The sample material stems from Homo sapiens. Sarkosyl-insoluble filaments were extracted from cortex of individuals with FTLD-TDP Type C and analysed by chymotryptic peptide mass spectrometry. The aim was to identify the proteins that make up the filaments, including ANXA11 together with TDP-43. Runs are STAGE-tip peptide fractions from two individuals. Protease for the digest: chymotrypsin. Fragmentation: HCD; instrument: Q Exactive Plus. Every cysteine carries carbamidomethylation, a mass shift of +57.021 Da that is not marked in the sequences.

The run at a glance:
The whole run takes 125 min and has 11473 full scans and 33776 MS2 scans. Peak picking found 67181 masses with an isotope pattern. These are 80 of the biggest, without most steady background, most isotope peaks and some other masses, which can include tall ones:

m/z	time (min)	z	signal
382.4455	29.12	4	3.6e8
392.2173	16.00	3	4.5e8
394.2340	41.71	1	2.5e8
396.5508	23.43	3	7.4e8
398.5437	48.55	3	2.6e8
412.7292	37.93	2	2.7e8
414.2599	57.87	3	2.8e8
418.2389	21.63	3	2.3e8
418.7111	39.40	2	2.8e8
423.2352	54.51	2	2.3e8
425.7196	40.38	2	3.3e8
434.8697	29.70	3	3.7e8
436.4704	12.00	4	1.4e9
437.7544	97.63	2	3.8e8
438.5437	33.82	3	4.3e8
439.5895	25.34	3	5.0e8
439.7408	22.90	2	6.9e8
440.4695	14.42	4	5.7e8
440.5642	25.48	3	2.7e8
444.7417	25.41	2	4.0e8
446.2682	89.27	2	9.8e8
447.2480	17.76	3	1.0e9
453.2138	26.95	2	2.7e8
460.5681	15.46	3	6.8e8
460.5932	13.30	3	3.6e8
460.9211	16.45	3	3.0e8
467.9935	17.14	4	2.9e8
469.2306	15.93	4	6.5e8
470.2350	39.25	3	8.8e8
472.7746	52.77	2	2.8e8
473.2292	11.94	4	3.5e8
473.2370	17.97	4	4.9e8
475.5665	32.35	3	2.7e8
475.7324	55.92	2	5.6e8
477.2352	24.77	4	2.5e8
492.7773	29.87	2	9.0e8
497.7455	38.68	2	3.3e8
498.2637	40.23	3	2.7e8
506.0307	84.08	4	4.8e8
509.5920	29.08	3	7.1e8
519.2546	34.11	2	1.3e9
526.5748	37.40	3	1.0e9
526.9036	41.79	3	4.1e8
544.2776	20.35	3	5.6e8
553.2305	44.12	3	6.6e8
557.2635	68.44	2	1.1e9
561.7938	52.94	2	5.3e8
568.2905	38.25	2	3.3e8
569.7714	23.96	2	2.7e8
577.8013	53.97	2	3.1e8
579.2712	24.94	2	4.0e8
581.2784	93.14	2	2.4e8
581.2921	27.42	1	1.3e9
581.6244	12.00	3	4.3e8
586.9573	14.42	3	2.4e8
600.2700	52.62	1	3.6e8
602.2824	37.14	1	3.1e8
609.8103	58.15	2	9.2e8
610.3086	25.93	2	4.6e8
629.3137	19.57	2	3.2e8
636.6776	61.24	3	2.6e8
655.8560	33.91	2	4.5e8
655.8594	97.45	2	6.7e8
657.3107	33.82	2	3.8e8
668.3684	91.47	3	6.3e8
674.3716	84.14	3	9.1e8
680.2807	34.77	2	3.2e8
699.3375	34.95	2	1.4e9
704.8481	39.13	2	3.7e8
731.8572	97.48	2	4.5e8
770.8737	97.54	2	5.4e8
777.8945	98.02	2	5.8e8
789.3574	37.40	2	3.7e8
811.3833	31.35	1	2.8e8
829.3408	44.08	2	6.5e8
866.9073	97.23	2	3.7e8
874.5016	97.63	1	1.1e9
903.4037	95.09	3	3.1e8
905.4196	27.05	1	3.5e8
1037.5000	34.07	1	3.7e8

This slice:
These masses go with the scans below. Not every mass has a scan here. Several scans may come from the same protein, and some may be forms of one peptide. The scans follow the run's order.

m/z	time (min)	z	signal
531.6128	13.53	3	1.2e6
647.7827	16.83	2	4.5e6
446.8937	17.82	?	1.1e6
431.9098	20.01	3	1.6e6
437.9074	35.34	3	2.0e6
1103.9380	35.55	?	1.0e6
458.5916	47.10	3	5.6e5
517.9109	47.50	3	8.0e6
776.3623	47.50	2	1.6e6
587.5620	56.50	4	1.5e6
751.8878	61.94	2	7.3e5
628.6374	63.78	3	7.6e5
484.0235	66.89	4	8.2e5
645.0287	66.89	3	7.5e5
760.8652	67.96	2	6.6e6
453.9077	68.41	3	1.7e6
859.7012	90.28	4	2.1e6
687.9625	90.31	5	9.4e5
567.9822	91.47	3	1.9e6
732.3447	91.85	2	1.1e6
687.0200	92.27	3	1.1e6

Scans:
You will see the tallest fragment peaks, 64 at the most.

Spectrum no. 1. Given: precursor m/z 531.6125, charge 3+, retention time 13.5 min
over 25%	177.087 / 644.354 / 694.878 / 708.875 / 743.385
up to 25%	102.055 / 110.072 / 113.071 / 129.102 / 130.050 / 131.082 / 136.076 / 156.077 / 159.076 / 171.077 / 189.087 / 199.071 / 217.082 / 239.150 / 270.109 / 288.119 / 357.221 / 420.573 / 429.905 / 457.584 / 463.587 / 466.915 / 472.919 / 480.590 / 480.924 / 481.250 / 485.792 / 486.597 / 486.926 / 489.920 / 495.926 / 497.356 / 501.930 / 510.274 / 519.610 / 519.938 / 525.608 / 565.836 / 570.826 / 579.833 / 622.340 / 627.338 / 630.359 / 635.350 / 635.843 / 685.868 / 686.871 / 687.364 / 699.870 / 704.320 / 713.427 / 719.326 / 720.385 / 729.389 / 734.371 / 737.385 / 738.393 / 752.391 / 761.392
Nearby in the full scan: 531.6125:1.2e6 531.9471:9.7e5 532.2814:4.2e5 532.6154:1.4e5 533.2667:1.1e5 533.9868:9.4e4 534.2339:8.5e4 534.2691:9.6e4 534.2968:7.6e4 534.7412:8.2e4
Ions assigned:
177.087 y2
497.356 b4
713.427 b6
357.221 b6++
485.792 b8++
579.833 b10++
644.354 b11++
708.875 b12++
752.391 b13++
159.076 y2-H2O
288.119 y3-H2O
239.150 b2-NH3
570.826 b10-H2O++
635.350 b11-H2O++
635.843 b11-NH3++
699.870 b12-H2O++
743.385 b13-H2O++
525.608 prec-H2O+++
171.077 internal-ST-H2O
189.087 internal-ST
199.071 internal-SE-H2O
217.082 internal-SE
102.055 Imm-E
Candidate: VRLKSETRSTEESA
Chance of being right: 99%
Runners-up: none

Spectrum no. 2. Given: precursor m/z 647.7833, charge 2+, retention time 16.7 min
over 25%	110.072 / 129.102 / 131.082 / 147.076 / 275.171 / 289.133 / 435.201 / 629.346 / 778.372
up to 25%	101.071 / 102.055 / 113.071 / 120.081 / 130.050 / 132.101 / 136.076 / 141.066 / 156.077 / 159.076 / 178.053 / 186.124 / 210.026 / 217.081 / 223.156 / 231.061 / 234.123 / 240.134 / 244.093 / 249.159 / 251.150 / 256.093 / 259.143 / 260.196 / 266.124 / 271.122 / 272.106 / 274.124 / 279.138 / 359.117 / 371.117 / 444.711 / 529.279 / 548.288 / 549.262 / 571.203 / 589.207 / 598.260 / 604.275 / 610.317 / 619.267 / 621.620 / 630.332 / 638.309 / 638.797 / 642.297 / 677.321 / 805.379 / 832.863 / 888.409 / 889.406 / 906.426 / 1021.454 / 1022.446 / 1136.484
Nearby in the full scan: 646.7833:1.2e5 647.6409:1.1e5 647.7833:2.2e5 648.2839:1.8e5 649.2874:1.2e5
Ions assigned:
147.076 y1
275.171 y2
435.201 y3
548.288 y4
677.321 y5
778.372 y6
906.426 y7
1021.454 y8
1136.484 y9
619.267 y10++
159.076 b2
130.050 y1-NH3
888.409 y7-H2O
889.406 y7-NH3
444.711 y7-H2O++
141.066 b2-H2O
256.093 b3-H2O
371.117 b4-H2O
131.082 a2
359.117 internal-DDQ
101.071 Imm-Q
102.055 Imm-E
Candidate: GTDDQTEICKQ
Chance of being right: 99%
Runners-up: none

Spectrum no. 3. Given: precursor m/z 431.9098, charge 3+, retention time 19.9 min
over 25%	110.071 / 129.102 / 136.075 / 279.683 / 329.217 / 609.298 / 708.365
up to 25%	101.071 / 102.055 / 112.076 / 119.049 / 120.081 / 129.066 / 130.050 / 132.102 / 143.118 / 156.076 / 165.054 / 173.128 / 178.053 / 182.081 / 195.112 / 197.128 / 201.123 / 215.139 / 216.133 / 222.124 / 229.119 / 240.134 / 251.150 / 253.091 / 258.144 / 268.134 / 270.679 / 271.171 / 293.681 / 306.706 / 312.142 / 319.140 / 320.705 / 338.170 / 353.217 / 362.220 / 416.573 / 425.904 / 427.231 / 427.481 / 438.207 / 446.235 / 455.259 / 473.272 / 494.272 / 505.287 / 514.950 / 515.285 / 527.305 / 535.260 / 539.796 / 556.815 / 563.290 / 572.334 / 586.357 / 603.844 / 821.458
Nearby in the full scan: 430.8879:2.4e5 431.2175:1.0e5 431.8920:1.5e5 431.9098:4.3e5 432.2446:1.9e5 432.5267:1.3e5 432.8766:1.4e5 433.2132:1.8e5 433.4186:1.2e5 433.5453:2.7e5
Ions assigned: none made
Candidate: no confident match

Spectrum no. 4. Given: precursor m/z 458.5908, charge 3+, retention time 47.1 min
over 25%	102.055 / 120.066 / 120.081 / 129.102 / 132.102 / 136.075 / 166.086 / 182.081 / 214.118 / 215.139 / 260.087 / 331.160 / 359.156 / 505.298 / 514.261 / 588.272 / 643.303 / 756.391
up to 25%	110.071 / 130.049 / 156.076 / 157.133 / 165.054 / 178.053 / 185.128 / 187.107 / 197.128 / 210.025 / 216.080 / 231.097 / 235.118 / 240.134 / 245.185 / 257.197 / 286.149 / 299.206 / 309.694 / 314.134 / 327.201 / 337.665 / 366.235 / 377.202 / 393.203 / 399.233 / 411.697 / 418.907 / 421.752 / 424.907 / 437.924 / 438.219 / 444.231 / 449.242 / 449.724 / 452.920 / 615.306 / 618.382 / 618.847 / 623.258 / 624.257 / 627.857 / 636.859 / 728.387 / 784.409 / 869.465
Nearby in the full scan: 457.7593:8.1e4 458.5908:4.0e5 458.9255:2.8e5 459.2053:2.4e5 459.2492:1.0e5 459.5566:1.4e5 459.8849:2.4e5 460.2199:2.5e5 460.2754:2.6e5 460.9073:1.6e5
Ions assigned:
120.066 y1
377.202 y3
505.298 y4
618.382 y5
309.694 y5++
366.235 y6++
286.149 b2
399.233 b3
514.261 b4
643.303 b5
756.391 b6
869.465 b7
627.857 b10++
102.055 y1-H2O
231.097 y2-H2O
421.752 y7-H2O++
618.847 b10-H2O++
615.306 a5
728.387 a6
452.920 prec-NH3+++
Candidate: REIDELIKKET
Chance of being right: 99%
Runners-up: none

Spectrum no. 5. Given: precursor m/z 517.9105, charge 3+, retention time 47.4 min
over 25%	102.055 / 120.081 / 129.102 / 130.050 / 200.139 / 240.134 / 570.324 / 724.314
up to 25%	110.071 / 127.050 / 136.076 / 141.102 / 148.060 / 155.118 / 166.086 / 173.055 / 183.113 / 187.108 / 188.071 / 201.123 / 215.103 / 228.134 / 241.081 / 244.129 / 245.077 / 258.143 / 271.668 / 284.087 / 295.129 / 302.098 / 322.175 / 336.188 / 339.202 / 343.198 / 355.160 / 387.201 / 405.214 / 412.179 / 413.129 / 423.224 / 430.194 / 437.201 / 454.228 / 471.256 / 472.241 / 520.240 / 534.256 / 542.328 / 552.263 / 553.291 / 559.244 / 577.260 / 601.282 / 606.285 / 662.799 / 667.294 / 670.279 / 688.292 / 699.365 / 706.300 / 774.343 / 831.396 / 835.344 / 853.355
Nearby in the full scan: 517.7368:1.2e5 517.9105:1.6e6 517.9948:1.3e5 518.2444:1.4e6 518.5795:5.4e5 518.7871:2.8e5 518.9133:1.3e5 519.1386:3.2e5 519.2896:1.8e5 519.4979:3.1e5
Ions assigned:
148.060 y1
295.129 y2
423.224 y3
552.263 y4
667.294 y5
724.314 y6
853.355 y7
662.799 y11++
228.134 b2
471.256 b4
570.324 b5
699.365 b6
130.050 y1-H2O
405.214 y3-H2O
534.256 y4-H2O
706.300 y6-H2O
835.344 y7-H2O
339.202 b3-NH3
454.228 b4-NH3
200.139 a2
542.328 a5
173.055 internal-GD
187.108 internal-DV-CO
215.103 internal-DV
240.134 internal-EK-H2O
244.129 internal-KD
245.077 internal-DE
258.143 internal-EK
284.087 internal-EGD-H2O
302.098 internal-EGD
343.198 internal-KDV
430.194 internal-GDEK
472.241 internal-KDVE
520.240 internal-DEKF
102.055 Imm-E
120.081 Imm-F
Candidate: NLKDVEEGDEKFE
Chance of being right: 99%
Runners-up: none

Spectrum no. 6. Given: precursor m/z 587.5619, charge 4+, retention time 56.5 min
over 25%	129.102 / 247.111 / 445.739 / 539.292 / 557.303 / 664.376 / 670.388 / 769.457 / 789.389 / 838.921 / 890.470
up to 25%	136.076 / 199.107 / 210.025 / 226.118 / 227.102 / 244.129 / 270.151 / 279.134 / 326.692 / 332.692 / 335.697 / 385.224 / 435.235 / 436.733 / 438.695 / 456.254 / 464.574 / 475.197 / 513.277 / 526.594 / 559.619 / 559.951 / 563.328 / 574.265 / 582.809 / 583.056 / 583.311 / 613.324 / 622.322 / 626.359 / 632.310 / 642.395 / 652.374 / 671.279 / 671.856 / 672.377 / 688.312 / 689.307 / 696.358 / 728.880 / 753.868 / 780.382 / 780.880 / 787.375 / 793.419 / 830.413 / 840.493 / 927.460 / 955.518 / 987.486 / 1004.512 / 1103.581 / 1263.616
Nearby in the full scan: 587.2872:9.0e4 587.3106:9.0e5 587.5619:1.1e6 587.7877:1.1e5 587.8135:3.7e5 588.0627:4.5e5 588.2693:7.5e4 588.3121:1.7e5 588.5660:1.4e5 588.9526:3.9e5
Ions assigned:
279.134 y2
435.235 y3
563.328 y4
664.376 y5
332.692 y5++
793.419 y6
890.470 y7
445.739 y7++
1004.512 y8
1103.581 y9
1263.616 y10
632.310 y10++
696.358 y11++
464.574 y11+++
753.868 y12++
789.389 y13++
526.594 y13+++
838.921 y14++
559.619 y14+++
456.254 b4
557.303 b5
670.388 b6
335.697 b6++
769.457 b7
840.493 b8
955.518 b9
622.322 b11++
671.856 b12++
728.880 b13++
436.733 y7-H2O++
987.486 y8-NH3
780.382 y13-H2O++
780.880 y13-NH3++
830.413 y14-NH3++
539.292 b5-H2O
270.151 b5-H2O++
652.374 b6-H2O
326.692 b6-H2O++
613.324 b11-H2O++
642.395 a6
582.809 prec-H2O++++
583.056 prec-NH3++++
199.107 internal-PE-CO
227.102 internal-PE
244.129 internal-DK
475.197 internal-ADKC
136.076 Imm-Y
559.951 y14+++ isotope
583.311 prec-NH3++++ isotope
Candidate: RDIATIVADKCVNPETKRPY selected as M+1
Chance of being right: 99%
Runners-up: none

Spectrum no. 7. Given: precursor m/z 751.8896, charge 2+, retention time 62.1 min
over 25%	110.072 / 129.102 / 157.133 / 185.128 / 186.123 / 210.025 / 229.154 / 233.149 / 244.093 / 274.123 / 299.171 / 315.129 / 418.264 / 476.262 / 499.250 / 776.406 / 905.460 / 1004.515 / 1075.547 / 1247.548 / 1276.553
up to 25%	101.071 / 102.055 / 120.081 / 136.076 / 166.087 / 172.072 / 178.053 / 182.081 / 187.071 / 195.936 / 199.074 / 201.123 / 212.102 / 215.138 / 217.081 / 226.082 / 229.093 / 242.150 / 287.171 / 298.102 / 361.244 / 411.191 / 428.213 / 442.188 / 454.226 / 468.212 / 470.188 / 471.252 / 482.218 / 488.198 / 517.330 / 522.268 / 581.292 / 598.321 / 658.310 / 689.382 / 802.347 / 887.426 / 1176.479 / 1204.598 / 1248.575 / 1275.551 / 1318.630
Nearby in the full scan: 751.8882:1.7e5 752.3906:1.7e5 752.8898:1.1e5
Ions assigned:
233.149 y2
361.244 y3
418.264 y4
517.330 y5
689.382 y7
776.406 y8
905.460 y9
1004.515 y10
1075.547 y11
1204.598 y12
1318.630 y13
185.128 b2
299.171 b3
428.213 b4
499.250 b5
598.321 b6
215.138 y2-H2O
411.191 b4-NH3
482.218 b5-NH3
581.292 b6-NH3
157.133 a2
471.252 a5
287.171 internal-GKT
315.129 internal-NEA
102.055 Imm-E
Candidate: AINEAVESGDVGKTL
Chance of being right: 99%
Runners-up: none

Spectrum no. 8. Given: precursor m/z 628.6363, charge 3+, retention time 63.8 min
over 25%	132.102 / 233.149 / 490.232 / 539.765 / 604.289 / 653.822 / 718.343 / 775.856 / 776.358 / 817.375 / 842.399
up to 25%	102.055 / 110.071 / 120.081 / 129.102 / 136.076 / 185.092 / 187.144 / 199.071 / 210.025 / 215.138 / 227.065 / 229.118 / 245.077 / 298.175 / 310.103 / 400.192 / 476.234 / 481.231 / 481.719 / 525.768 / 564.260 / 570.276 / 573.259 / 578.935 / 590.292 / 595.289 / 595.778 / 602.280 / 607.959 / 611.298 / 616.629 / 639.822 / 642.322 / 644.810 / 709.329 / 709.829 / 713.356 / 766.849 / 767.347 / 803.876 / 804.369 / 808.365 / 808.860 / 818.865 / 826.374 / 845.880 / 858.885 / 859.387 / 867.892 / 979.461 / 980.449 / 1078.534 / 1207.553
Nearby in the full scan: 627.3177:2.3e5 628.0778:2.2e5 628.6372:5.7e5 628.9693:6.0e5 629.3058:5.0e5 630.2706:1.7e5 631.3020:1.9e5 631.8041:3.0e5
Ions assigned:
132.102 y1
233.149 y2
400.192 b3
642.322 b5
713.356 b6
842.399 b7
979.461 b8
490.232 b8++
1078.534 b9
539.765 b9++
604.289 b10++
653.822 b11++
718.343 b12++
775.856 b13++
826.374 b14++
215.138 y2-H2O
481.231 b8-H2O++
481.719 b8-NH3++
595.778 b10-NH3++
709.829 b12-NH3++
766.849 b13-H2O++
767.347 b13-NH3++
817.375 b14-H2O++
867.892 b15-H2O++
227.065 internal-ED-H2O
229.118 internal-DL
245.077 internal-ED
102.055 Imm-E
110.071 Imm-H
776.358 b13++ isotope
Candidate: QRDLEAEHVEVEDTTL
Chance of being right: 99%
Runners-up: none

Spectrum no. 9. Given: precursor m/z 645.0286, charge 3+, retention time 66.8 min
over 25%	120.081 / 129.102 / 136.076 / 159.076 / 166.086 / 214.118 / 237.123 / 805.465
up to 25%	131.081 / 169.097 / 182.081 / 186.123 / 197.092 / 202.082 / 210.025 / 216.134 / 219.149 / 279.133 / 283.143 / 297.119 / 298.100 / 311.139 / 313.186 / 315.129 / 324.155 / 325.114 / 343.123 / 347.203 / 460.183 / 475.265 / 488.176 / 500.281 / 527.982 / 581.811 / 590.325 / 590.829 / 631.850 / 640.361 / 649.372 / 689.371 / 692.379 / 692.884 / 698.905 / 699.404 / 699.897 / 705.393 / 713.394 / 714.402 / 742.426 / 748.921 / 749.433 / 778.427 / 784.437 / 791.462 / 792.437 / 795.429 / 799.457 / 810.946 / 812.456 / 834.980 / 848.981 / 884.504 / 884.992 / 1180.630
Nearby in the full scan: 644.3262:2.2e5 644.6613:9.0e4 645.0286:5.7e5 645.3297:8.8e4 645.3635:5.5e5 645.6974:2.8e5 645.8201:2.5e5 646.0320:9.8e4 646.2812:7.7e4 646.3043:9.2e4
Ions assigned:
166.086 y1
237.123 y2
324.155 y3
810.946 y15++
214.118 b2
313.186 b3
713.394 b7
812.456 b8
692.379 b13++
748.921 b14++
805.465 b15++
848.981 b16++
884.504 b17++
197.092 b2-NH3
795.429 b8-NH3
186.123 a2
131.081 internal-SA-CO
159.076 internal-SA
216.134 internal-SK
120.081 Imm-F
692.884 b13++ isotope
Candidate: VNVSKGQVAKKEDLISAF
Chance of being right: 99%
Runners-up: none

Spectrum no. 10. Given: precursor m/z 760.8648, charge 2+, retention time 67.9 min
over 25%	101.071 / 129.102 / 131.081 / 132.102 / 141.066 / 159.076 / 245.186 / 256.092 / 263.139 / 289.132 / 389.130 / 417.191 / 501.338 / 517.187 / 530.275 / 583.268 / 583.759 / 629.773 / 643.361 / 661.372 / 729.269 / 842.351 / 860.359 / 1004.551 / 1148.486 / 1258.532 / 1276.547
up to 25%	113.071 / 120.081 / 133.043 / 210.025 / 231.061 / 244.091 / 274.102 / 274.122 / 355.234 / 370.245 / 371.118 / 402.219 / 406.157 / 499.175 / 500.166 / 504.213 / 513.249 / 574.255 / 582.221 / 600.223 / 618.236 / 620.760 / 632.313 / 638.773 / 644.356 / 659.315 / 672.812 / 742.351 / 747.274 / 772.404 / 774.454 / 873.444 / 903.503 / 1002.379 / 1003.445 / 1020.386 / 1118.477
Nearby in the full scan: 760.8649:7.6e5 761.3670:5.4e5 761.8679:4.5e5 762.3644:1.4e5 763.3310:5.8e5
Against scan 2, the neutral mass is about 226.16 Da heavier. Shared peaks include scan 2's b2. Shifted by that mass: that scan's y2 to 501.338 (y4 here), y3 to 661.372 (y5 here), y4 to 774.454 (y6 here), y5 to 903.503 (y7 here), y6 to 1004.551 (y8 here).
Ions assigned:
132.102 y1
245.186 y2
501.338 y4
661.372 y5
774.454 y6
903.503 y7
1004.551 y8
159.076 b2
274.102 b3
389.130 b4
517.187 b5
618.236 b6
747.274 b7
860.359 b8
1020.386 b9
1148.486 b10
1276.547 b11
638.773 b11++
355.234 y3-H2O
141.066 b2-H2O
256.092 b3-H2O
371.118 b4-H2O
499.175 b5-H2O
500.166 b5-NH3
600.223 b6-H2O
729.269 b7-H2O
842.351 b8-H2O
1002.379 b9-H2O
1258.532 b11-H2O
629.773 b11-H2O++
131.081 a2
231.061 internal-DD
244.091 internal-DQ
274.122 internal-IC
289.132 internal-CK
370.245 internal-KQI
402.219 internal-ICK
417.191 internal-CKQ
504.213 internal-TEIC
530.275 internal-ICKQ
101.071 Imm-Q
133.043 Imm-C(cam)
Candidate: GTDDQTEICKQIL
Chance of being right: 99%
Runners-up: none

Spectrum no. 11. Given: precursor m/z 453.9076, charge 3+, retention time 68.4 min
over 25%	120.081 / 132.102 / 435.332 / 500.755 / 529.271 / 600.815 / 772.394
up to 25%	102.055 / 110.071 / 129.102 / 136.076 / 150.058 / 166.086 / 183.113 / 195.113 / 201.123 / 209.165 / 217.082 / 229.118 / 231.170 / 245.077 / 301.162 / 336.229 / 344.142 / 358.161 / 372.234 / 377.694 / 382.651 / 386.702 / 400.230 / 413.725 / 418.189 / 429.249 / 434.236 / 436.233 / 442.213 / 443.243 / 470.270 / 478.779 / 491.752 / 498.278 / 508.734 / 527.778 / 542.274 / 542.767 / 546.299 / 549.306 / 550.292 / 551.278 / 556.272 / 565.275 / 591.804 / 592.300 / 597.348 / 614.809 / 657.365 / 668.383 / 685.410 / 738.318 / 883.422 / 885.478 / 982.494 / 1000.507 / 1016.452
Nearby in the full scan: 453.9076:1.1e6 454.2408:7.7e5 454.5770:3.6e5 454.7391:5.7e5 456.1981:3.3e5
Ions assigned:
132.102 y1
231.170 y2
301.162 b3
400.230 b4
529.271 b5
657.365 b6
772.394 b7
386.702 b7++
885.478 b8
443.243 b8++
1000.507 b9
500.755 b9++
565.275 b10++
614.809 b11++
377.694 b7-H2O++
434.236 b8-H2O++
982.494 b9-H2O
491.752 b9-H2O++
556.272 b10-H2O++
372.234 a4
201.123 internal-VE-CO
217.082 internal-DE-CO
229.118 internal-VE
245.077 internal-DE
344.142 internal-DLD
358.161 internal-LDE
102.055 Imm-E
Candidate: RSGVEKDLDEVL
Chance of being right: 99%
Runners-up: none

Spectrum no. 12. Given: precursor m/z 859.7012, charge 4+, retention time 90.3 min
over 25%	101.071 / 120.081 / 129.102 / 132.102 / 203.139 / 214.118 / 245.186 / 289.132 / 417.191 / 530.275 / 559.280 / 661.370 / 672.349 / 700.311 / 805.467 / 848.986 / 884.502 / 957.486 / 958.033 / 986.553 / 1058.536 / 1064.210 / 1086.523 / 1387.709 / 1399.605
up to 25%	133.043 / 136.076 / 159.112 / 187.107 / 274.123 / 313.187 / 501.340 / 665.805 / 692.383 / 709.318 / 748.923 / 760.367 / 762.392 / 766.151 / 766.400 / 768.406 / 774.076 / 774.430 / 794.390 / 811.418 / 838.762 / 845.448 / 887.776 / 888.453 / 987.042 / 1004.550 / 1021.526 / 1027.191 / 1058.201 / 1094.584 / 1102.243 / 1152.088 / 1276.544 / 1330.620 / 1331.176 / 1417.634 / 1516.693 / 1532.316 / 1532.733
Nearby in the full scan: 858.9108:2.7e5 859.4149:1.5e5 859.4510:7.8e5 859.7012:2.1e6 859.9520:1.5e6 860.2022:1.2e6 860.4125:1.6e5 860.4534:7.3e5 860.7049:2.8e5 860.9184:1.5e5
Ions assigned:
132.102 y1
245.186 y2
501.340 y4
661.370 y5
1004.550 y8
214.118 b2
313.187 b3
692.383 b13++
748.923 b14++
805.467 b15++
848.986 b16++
884.502 b17++
958.033 b18++
986.553 b19++
1094.584 b21++
1152.088 b22++
768.406 b22+++
1331.176 b25++
887.776 b25+++
1387.709 b26++
1021.526 b28+++
1064.210 b29+++
159.112 internal-VS-CO
187.107 internal-VS
274.123 internal-IC
289.132 internal-CK
417.191 internal-CKQ
530.275 internal-ICKQ
101.071 Imm-Q
120.081 Imm-F
133.043 Imm-C(cam)
Candidate: VNVSKGQVAKKEDLISAFGTDDQTEICKQIL selected as M+1
Chance of being right: 99%
Runners-up: none

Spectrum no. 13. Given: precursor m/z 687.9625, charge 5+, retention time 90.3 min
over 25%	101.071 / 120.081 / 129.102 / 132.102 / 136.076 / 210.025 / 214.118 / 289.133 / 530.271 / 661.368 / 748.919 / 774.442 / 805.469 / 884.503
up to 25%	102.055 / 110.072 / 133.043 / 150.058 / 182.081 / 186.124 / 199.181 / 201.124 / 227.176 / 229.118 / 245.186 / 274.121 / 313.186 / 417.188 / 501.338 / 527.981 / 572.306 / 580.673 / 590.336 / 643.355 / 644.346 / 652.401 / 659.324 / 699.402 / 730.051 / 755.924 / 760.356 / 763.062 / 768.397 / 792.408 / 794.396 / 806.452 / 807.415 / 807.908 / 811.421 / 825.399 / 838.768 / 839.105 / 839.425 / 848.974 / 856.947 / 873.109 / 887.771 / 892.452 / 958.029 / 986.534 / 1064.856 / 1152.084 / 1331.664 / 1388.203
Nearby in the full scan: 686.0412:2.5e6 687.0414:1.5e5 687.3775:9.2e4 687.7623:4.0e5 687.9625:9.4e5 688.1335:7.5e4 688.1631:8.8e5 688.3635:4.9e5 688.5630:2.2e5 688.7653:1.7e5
Ions assigned:
132.102 y1
245.186 y2
501.338 y4
661.368 y5
774.442 y6
214.118 b2
313.186 b3
748.919 b14++
805.469 b15++
848.974 b16++
884.503 b17++
958.029 b18++
986.534 b19++
730.051 b21+++
1152.084 b22++
768.397 b22+++
887.771 b25+++
227.176 y2-H2O
644.346 y5-NH3
825.399 y14-H2O++
186.124 a2
201.124 internal-IS
229.118 internal-DL
274.121 internal-IC
289.133 internal-CK
417.188 internal-CKQ
530.271 internal-ICKQ
101.071 Imm-Q
102.055 Imm-E
120.081 Imm-F
133.043 Imm-C(cam)
Candidate: VNVSKGQVAKKEDLISAFGTDDQTEICKQIL selected as M+1
Chance of being right: 95%
Runners-up: none

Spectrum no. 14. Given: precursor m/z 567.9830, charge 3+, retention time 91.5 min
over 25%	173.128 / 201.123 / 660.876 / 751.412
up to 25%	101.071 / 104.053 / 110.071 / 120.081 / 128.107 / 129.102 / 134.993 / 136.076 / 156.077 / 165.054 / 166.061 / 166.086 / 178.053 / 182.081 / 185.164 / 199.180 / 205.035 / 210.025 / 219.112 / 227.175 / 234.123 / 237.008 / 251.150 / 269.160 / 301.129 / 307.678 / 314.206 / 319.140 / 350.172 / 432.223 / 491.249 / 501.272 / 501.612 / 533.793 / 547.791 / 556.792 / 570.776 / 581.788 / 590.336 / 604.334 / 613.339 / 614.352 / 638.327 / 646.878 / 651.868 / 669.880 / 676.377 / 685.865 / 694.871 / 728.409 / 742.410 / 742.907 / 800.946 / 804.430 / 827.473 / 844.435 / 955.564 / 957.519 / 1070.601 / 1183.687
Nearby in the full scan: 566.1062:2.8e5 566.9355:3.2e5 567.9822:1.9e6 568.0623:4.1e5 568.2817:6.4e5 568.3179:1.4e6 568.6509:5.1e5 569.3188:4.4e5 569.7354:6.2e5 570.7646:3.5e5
Ions assigned:
182.081 y1
319.140 y2
432.223 y3
581.788 y9++
638.327 y10++
694.871 y11++
751.412 y12++
800.946 y13++
201.123 b2
314.206 b3
301.129 y2-H2O
685.865 y11-H2O++
742.410 y12-H2O++
173.128 a2
199.180 internal-IL-CO
227.175 internal-IL
251.150 internal-IH
104.053 Imm-M
110.071 Imm-H
136.076 Imm-Y
742.907 y12-H2O++ isotope
Candidate: TVILIERAMKDIHY
Chance of being right: 99%
Runners-up: none

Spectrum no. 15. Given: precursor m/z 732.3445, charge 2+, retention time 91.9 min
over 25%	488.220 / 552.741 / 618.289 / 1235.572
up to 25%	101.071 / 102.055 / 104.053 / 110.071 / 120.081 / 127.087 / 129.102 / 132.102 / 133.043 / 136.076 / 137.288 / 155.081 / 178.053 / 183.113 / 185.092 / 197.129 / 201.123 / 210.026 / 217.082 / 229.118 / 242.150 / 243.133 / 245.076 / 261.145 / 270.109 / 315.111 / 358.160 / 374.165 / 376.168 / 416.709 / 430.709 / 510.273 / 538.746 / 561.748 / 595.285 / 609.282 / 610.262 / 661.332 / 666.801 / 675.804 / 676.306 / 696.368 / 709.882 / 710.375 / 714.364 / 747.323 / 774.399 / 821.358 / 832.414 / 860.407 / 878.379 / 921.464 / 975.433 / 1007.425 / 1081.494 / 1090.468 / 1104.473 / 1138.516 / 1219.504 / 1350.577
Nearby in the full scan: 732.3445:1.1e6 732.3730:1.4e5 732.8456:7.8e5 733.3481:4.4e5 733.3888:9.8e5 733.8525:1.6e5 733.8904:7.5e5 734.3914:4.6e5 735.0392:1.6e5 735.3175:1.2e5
Ions assigned:
132.102 y1
261.145 y2
376.168 y3
618.289 y5
774.399 y6
921.464 y7
1081.494 y8
1138.516 y9
1235.572 y10
675.804 y11++
229.118 b2
975.433 b8
488.220 b8++
666.801 b11++
243.133 y2-H2O
358.160 y3-H2O
609.282 y10-H2O++
201.123 a2
127.087 internal-PG-CO
155.081 internal-PG
217.082 internal-DE-CO
245.076 internal-DE
270.109 internal-DPG
315.111 internal-PGC
747.323 internal-PGCFRE
102.055 Imm-E
120.081 Imm-F
133.043 Imm-C(cam)
676.306 y11++ isotope
Candidate: IDPGCFREIDEL
Chance of being right: 99%
Runners-up: none

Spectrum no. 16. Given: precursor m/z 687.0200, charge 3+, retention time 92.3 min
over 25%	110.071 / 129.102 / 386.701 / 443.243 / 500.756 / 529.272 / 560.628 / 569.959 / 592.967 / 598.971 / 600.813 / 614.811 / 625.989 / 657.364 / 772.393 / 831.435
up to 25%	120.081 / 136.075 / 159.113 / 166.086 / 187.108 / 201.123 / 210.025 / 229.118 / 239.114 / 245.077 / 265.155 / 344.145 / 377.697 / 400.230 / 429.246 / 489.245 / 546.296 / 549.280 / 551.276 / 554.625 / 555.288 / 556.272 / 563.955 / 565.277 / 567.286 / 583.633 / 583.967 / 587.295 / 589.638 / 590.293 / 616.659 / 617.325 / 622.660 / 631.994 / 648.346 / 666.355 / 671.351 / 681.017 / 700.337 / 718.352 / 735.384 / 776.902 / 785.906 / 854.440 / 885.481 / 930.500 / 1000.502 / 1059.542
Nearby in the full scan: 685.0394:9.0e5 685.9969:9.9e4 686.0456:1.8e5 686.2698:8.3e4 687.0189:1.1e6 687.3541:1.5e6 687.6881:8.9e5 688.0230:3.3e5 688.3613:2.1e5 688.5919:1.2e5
Compared with scan 11, this peptide measures about 699.34 Da heavier. Shared peaks include scan 11's b7, b7++, b8, b8++, b9, b9++, b10++ and b11++. Moved by the same mass: that scan's y1 to 831.435 (y7 here), y2 to 930.500 (y8 here).
Ions assigned:
166.086 y1
265.155 y2
489.245 y4
590.293 y5
718.352 y6
831.435 y7
930.500 y8
1059.542 y9
400.230 b4
529.272 b5
657.364 b6
772.393 b7
386.701 b7++
885.481 b8
443.243 b8++
1000.502 b9
500.756 b9++
565.277 b10++
614.811 b11++
671.351 b12++
735.384 b13++
785.906 b14++
854.440 b15++
700.337 y6-H2O
377.697 b7-H2O++
556.272 b10-H2O++
776.902 b14-H2O++
681.017 prec-H2O+++
159.113 internal-SV-CO
187.108 internal-SV
201.123 internal-VE-CO
229.118 internal-VE
239.114 internal-TH
245.077 internal-DE
344.145 internal-DLD
110.071 Imm-H
120.081 Imm-F
Candidate: RSGVEKDLDEVLQTHSVF
Chance of being right: 99%
Runners-up: none

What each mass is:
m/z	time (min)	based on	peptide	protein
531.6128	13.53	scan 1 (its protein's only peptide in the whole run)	VRLKSETRSTEESA	UNC13C (rests on one peptide)
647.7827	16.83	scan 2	GTDDQTEICKQ	SBDS
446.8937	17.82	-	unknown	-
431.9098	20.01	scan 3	unknown	-
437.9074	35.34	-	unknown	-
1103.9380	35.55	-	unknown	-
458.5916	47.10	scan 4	REIDELIKKET	SBDS
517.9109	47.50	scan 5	NLKDVEEGDEKFE	SBDS
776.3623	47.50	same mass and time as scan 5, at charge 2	NLKDVEEGDEKFE	SBDS
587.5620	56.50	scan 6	RDIATIVADKCVNPETKRPY selected as M+1	SBDS
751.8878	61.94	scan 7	AINEAVESGDVGKTL	IQGAP1
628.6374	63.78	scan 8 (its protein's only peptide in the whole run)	QRDLEAEHVEVEDTTL	BOLA2 (rests on one peptide)
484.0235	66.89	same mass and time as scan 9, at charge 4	VNVSKGQVAKKEDLISAF	SBDS
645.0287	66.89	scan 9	VNVSKGQVAKKEDLISAF	SBDS
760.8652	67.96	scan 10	GTDDQTEICKQIL	SBDS
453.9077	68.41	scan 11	RSGVEKDLDEVL	SBDS
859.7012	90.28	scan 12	VNVSKGQVAKKEDLISAFGTDDQTEICKQIL selected as M+1	SBDS
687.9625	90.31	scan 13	VNVSKGQVAKKEDLISAFGTDDQTEICKQIL selected as M+1	SBDS
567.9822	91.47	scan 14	TVILIERAMKDIHY	SBDS
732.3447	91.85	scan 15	IDPGCFREIDEL	SBDS
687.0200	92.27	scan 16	RSGVEKDLDEVLQTHSVF	SBDS

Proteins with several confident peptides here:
- Scans 2, 4, 5, 6, 9, 10, 11, 12, 13, 14, 15 and 16: 11 peptides of Ribosome maturation protein SBDS (SBDS, Q9Y3A5). These scans cover residues 40-88, 109-142, 212-228 and 238-250 of its 250 residues.